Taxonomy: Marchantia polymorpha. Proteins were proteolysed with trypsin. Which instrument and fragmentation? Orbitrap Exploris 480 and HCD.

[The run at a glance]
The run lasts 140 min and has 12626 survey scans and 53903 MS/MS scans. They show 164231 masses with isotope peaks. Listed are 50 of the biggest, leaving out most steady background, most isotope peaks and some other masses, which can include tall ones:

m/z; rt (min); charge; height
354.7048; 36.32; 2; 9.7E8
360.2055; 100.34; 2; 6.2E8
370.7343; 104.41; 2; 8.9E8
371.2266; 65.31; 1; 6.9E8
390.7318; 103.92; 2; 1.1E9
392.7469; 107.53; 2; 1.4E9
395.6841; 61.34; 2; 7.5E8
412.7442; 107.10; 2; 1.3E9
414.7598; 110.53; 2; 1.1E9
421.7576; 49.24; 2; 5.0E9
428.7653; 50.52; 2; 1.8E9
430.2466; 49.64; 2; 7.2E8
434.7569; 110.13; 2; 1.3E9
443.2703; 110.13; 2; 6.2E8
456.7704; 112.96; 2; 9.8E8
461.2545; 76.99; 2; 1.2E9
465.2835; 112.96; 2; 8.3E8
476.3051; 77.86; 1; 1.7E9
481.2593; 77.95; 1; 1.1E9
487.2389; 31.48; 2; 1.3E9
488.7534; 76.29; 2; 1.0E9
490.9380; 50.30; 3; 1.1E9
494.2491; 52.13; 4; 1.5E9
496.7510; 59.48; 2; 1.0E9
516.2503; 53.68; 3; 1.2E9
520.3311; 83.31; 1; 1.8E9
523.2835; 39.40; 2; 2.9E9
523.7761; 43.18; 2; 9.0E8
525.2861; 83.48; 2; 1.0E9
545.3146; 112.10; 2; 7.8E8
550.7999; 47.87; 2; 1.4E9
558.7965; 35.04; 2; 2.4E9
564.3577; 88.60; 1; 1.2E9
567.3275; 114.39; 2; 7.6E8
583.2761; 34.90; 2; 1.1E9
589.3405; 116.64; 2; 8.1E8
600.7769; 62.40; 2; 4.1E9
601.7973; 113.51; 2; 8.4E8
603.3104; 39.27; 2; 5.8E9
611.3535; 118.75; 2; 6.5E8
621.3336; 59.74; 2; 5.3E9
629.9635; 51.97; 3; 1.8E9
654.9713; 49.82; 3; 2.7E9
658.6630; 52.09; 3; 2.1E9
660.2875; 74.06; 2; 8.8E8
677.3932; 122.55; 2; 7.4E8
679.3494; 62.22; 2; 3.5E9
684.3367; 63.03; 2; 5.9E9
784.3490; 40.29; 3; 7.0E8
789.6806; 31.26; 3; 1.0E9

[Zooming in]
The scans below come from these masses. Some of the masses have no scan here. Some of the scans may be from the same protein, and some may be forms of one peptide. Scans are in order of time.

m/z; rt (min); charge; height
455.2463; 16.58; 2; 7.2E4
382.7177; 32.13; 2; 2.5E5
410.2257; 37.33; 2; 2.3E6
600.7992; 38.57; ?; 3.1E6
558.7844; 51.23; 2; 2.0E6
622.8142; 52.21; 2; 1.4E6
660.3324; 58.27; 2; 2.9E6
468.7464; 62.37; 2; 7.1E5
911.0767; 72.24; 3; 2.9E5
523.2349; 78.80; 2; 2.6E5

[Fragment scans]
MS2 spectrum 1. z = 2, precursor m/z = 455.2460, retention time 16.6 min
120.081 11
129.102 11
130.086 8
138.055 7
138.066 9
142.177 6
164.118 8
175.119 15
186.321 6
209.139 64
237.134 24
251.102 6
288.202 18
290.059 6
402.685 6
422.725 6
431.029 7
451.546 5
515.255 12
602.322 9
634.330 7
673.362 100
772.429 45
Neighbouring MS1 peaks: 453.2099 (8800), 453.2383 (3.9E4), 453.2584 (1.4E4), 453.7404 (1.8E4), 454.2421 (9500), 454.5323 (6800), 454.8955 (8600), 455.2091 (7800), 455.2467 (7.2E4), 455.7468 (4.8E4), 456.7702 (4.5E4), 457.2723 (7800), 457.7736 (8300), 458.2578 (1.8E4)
Ranked matches: {"HVAANEIR": "99%"}
From: Uncharacterized protein (Mp_3g16150, A0AAF6B1C5)
Peak annotations: 673.362 [y6], 209.139 [a2], 772.429 [y7], 237.134 [b2], 288.202 [y2], 175.119 [y1], 602.322 [y5]

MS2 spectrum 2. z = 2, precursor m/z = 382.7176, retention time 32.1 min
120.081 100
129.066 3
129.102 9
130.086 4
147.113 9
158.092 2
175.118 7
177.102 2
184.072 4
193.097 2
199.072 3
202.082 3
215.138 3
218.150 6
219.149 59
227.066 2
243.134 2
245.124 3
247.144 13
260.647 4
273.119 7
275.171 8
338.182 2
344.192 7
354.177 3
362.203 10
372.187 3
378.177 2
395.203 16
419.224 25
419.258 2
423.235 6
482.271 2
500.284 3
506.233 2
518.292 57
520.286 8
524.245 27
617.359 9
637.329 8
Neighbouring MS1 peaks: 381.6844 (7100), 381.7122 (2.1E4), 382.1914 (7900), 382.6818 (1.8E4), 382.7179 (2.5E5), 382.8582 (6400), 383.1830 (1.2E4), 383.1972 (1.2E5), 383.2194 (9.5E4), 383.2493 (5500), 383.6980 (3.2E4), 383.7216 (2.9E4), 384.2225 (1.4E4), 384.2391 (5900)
Ranked matches: {"FVVGSGAK": "99%"}
From: Actin-related protein 2/3 complex subunit (Mp_4g20510, A0AAF6BBZ8)
Peak annotations: 120.081 [imm. F], 219.149 [a2], 518.292 [y6], 419.224 [y5], 247.144 [b2], 362.203 [y4], 129.102 [y1-H2O], 617.359 [y7], 147.113 [y1], 275.171 [y3], 344.192 [y4-H2O], 273.119 [internal GSGA], 218.150 [y2], 130.086 [y1-NH3], 184.072 [internal GSG-H2O], 500.284 [y6-H2O], 129.066 [internal GA], 202.082 [internal GSG]

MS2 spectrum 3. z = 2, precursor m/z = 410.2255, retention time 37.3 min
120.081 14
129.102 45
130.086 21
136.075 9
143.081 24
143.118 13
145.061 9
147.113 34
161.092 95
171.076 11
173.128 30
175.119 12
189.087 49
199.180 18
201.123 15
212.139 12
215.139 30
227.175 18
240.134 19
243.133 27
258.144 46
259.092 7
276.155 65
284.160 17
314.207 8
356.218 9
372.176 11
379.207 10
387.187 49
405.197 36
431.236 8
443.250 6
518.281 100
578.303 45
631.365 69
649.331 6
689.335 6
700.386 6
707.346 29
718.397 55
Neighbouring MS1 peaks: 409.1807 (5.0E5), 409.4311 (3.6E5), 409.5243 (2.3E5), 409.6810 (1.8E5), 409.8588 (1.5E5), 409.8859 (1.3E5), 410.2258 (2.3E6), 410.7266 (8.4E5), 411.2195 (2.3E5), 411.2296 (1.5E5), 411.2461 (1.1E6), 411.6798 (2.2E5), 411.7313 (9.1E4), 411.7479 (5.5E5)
Ranked matches: {"TSILEEK": "99%"}
From: TOG domain-containing protein (AXG93_1440s1130, A0A176W1X6)
Peak annotations: 518.281 [y4], 161.092 [a2], 631.365 [y5], 276.155 [y2], 718.397 [y6], 387.187 [y3-H2O], 189.087 [b2], 258.144 [y2-H2O], 129.102 [y1-H2O], 405.197 [y3], 147.113 [y1], 215.139 [internal LE-CO], 173.128 [internal SI-CO], 243.133 [internal LE], 130.086 [y1-NH3], 227.175 [internal IL], 199.180 [internal IL-CO], 284.160 [b3-H2O], 201.123 [internal SI], 171.076 [b2-H2O], 372.176 [internal LEE], 356.218 [internal ILE], 314.207 [internal SIL], 259.092 [internal EE], 700.386 [y6-H2O], 443.250 [internal SILE]

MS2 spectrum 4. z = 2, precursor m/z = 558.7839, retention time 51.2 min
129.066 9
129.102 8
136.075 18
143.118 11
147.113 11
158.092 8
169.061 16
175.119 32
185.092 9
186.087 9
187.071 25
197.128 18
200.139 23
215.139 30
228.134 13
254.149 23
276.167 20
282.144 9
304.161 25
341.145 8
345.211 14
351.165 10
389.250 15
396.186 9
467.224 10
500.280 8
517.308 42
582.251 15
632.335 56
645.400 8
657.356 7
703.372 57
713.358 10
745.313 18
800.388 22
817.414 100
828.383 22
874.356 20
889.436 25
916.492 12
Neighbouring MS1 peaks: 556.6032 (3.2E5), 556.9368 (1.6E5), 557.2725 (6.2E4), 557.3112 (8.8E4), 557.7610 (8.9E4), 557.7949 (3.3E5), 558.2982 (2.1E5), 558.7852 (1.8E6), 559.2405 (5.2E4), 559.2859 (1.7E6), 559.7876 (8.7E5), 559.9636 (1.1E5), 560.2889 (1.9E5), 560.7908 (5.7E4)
Ranked matches: {"EGINADQLTR": "99%"}
From: Nuclear pore protein (AXG93_4360s1360, A0A176W2U5)
Peak annotations: 817.414 [y7], 703.372 [y6], 632.335 [y5], 517.308 [y4], 175.119 [y1], 215.139 [internal LT], 187.071 [b2], 200.139 [internal IN-CO], 800.388 [y7-NH3], 276.167 [y2], 197.128 [internal LT-H2O], 169.061 [b2-H2O], 582.251 [b6-H2O], 389.250 [y3], 228.134 [internal IN], 467.224 [b5-H2O], 186.087 [internal NA], 282.144 [b3-H2O], 396.186 [b4-H2O], 500.280 [y4-NH3], 158.092 [y1-NH3]

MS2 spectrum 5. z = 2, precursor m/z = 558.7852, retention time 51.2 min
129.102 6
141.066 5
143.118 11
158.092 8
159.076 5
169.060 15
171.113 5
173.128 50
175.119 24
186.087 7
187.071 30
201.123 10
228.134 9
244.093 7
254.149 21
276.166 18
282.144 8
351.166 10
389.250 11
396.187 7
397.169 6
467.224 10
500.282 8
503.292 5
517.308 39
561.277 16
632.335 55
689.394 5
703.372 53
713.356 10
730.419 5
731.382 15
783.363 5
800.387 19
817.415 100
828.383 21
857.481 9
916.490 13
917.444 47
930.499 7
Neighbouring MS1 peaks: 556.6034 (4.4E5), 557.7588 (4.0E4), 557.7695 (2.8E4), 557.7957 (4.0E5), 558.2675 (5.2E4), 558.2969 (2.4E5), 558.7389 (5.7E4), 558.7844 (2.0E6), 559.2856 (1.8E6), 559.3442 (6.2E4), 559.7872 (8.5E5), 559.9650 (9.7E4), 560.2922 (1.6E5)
Same precursor as scan 4 and at about the same time. Shared peaks include that scan's b2, y1, y2, y3, y4, y5, y6 and y7.
Ranked matches: {"EGINADQLTR": "99%"}
From: Nuclear pore protein (AXG93_4360s1360, A0A176W2U5)
Peak annotations: 817.415 [y7], 632.335 [y5], 703.372 [y6], 517.308 [y4], 187.071 [b2], 175.119 [y1], 800.387 [y7-NH3], 276.166 [y2], 169.060 [b2-H2O], 389.250 [y3], 143.118 [internal GI-CO], 467.224 [b5-H2O], 228.134 [internal IN], 282.144 [b3-H2O], 158.092 [y1-NH3], 500.282 [y4-NH3], 396.187 [b4-H2O], 930.499 [y8], 186.087 [internal NA], 244.093 [internal DQ], 397.169 [b4-NH3], 159.076 [a2], 171.113 [internal GI]

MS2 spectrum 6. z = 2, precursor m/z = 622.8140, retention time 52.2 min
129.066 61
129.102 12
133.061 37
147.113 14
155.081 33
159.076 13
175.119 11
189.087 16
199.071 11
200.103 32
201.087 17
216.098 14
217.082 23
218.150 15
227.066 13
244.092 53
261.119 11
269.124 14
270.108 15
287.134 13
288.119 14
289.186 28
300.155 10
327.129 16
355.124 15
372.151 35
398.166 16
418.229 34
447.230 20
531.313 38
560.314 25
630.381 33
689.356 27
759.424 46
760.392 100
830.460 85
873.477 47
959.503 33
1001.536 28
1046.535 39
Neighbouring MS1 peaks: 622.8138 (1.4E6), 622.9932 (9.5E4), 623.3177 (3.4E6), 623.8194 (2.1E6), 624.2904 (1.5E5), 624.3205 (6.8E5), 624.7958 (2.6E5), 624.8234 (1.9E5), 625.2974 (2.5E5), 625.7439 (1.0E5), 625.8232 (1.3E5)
Ranked matches: {"DQQIAELSGQR": "99%"}
From: Voltage-gated hydrogen channel 1 (Mp_6g04450, A0AAF6BNG2)
Peak annotations: 760.392 [y7], 244.092 [b2], 873.477 [y8], 372.151 [b3], 1001.536 [y9], 689.356 [y6], 560.314 [y5], 447.230 [y4], 355.124 [b3-NH3], 216.098 [a2], 227.066 [b2-NH3], 175.119 [y1]

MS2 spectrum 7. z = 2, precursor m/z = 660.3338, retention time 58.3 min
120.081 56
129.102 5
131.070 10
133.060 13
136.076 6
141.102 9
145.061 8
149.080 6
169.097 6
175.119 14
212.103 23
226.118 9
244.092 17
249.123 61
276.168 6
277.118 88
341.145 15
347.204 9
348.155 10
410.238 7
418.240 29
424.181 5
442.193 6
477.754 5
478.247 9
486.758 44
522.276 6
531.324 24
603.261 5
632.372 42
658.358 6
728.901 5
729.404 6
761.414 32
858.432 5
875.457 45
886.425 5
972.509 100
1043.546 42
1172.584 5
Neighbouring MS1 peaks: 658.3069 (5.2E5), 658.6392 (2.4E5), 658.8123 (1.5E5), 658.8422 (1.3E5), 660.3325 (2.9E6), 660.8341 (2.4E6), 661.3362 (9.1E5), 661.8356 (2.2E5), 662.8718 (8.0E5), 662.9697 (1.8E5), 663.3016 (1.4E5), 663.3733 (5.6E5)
Ranked matches: {"FEAPNETIAATR": "99%"}
From: Nuclear pore protein (AXG93_4360s1360, A0A176W2U5)
Peak annotations: 972.509 [y9], 277.118 [b2], 249.123 [a2], 120.081 [imm. F], 875.457 [y8], 486.758 [y9++], 1043.546 [y10], 632.372 [y6], 761.414 [y7], 418.240 [y4], 531.324 [y5], 212.103 [internal PN], 244.092 [internal NE], 341.145 [internal PNE], 175.119 [y1], 348.155 [b3], 347.204 [y3], 141.102 [internal AP-CO], 478.247 [y9-NH3++], 522.276 [y10++], 442.193 [internal PNET], 169.097 [internal AP], 276.168 [y2], 477.754 [y9-H2O++], 858.432 [y8-NH3], 1172.584 [y11]

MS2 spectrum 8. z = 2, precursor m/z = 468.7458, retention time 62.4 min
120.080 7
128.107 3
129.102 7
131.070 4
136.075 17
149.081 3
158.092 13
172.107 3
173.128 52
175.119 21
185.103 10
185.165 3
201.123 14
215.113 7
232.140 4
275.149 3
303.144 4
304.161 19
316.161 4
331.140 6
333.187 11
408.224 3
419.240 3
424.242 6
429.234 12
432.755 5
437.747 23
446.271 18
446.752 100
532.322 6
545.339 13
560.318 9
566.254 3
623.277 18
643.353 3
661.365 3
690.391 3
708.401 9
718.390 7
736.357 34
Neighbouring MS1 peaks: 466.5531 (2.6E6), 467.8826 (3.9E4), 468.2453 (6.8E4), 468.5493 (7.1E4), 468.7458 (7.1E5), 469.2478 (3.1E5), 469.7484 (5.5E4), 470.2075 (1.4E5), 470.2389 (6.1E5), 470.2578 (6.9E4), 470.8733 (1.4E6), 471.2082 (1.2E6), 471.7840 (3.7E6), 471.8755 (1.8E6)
Ranked matches: {"TVLGFDER": "90%"}
From: histone deacetylase (Mp_1g20110, A0AAF6AS55)
Peak annotations: 173.128 [a2], 736.357 [y6], 175.119 [y1], 304.161 [y2], 623.277 [y5], 201.123 [b2], 158.092 [y1-NH3], 120.080 [imm. F], 566.254 [y4]

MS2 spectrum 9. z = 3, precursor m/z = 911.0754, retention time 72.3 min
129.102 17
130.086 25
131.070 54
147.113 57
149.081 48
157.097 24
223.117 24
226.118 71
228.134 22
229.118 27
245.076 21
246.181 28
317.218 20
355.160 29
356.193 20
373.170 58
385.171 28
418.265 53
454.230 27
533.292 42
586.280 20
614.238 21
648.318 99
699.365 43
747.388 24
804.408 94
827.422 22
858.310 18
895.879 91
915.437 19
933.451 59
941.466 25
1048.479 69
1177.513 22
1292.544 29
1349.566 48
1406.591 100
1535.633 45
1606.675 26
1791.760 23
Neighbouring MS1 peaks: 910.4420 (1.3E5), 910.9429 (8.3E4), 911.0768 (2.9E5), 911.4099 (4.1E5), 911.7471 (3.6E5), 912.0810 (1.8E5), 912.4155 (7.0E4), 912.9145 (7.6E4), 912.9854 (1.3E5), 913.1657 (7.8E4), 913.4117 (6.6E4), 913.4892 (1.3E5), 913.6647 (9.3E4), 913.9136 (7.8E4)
Ranked matches: {"GSVEVNIGANPSAEGGDEDEGVDDTAVK": "99%"}
From: TCTP domain-containing protein (AXG93_1658s1020, A0A176WN70)
Peak annotations: 1406.591 [y14], 648.318 [y6], 804.408 [y8], 895.879 [y18++], 226.118 [b3-H2O], 1048.479 [y10], 933.451 [y9], 373.170 [b4], 147.113 [y1], 418.265 [y4], 1349.566 [y13], 1535.633 [y15], 699.365 [b7], 533.292 [y5], 355.160 [b4-H2O], 1292.544 [y12], 385.171 [internal PSAE], 246.181 [y2], 454.230 [b5-H2O], 229.118 [internal VE], 1606.675 [y16], 941.466 [b10], 130.086 [y1-NH3], 747.388 [y7], 157.097 [internal GV], 1177.513 [y11], 827.422 [b9], 228.134 [internal NI], 245.076 [internal DE], 317.218 [y3], 586.280 [b6], 356.193 [internal NIGA], 915.437 [y9-H2O], 129.102 [y1-H2O]

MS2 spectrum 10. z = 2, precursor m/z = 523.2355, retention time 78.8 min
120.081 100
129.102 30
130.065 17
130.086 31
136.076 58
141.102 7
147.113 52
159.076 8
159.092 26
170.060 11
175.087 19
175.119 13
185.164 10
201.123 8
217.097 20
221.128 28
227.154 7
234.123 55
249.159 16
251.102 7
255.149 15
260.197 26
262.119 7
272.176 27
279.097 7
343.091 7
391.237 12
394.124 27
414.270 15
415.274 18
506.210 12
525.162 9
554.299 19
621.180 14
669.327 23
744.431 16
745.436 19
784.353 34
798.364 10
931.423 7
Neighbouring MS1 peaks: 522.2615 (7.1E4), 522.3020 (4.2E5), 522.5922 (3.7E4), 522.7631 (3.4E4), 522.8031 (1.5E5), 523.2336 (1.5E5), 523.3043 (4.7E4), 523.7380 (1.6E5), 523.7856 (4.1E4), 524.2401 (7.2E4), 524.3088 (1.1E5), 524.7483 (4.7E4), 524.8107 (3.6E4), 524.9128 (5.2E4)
Ranked matches: {"NFDDYMLK": "99%"}
From: Nuclear pore protein (AXG93_4360s1360, A0A176W2U5)
Peak annotations: 120.081 [imm. F], 136.076 [imm. Y], 234.123 [a2], 147.113 [y1], 784.353 [y6], 130.086 [y1-NH3], 129.102 [y1-H2O], 394.124 [internal DDY], 260.197 [y2], 669.327 [y5], 554.299 [y4], 391.237 [y3], 525.162 [internal DDYM], 279.097 [internal DY], 251.102 [internal DY-CO], 931.423 [y7], 262.119 [b2]

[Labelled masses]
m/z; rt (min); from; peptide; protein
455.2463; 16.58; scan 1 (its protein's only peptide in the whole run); HVAANEIR; Uncharacterized protein (A0AAF6B1C5) (rests on one peptide)
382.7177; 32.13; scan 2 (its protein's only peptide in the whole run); FVVGSGAK; Actin-related protein 2/3 complex subunit (A0AAF6BBZ8) (rests on one peptide)
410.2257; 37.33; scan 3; TSILEEK; TOG domain-containing protein (A0A176W1X6)
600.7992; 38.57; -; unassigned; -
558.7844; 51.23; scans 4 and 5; EGINADQLTR; Nuclear pore protein (A0A176W2U5)
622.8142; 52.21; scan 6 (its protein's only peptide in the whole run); DQQIAELSGQR; Voltage-gated hydrogen channel 1 (A0AAF6BNG2) (rests on one peptide)
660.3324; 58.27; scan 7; FEAPNETIAATR; Nuclear pore protein (A0A176W2U5)
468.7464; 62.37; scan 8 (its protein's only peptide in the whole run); TVLGFDER; histone deacetylase (A0AAF6AS55) (rests on one peptide)
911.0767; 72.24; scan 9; GSVEVNIGANPSAEGGDEDEGVDDTAVK; TCTP domain-containing protein (A0A176WN70)
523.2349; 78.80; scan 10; NFDDYMLK; Nuclear pore protein (A0A176W2U5)

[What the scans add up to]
- Scans 4, 5, 7 and 10: 3 peptides of Nuclear pore protein (AXG93_4360s1360, A0A176W2U5). These scans cover residues 54-65, 70-79 and 127-134 of its 897 residues.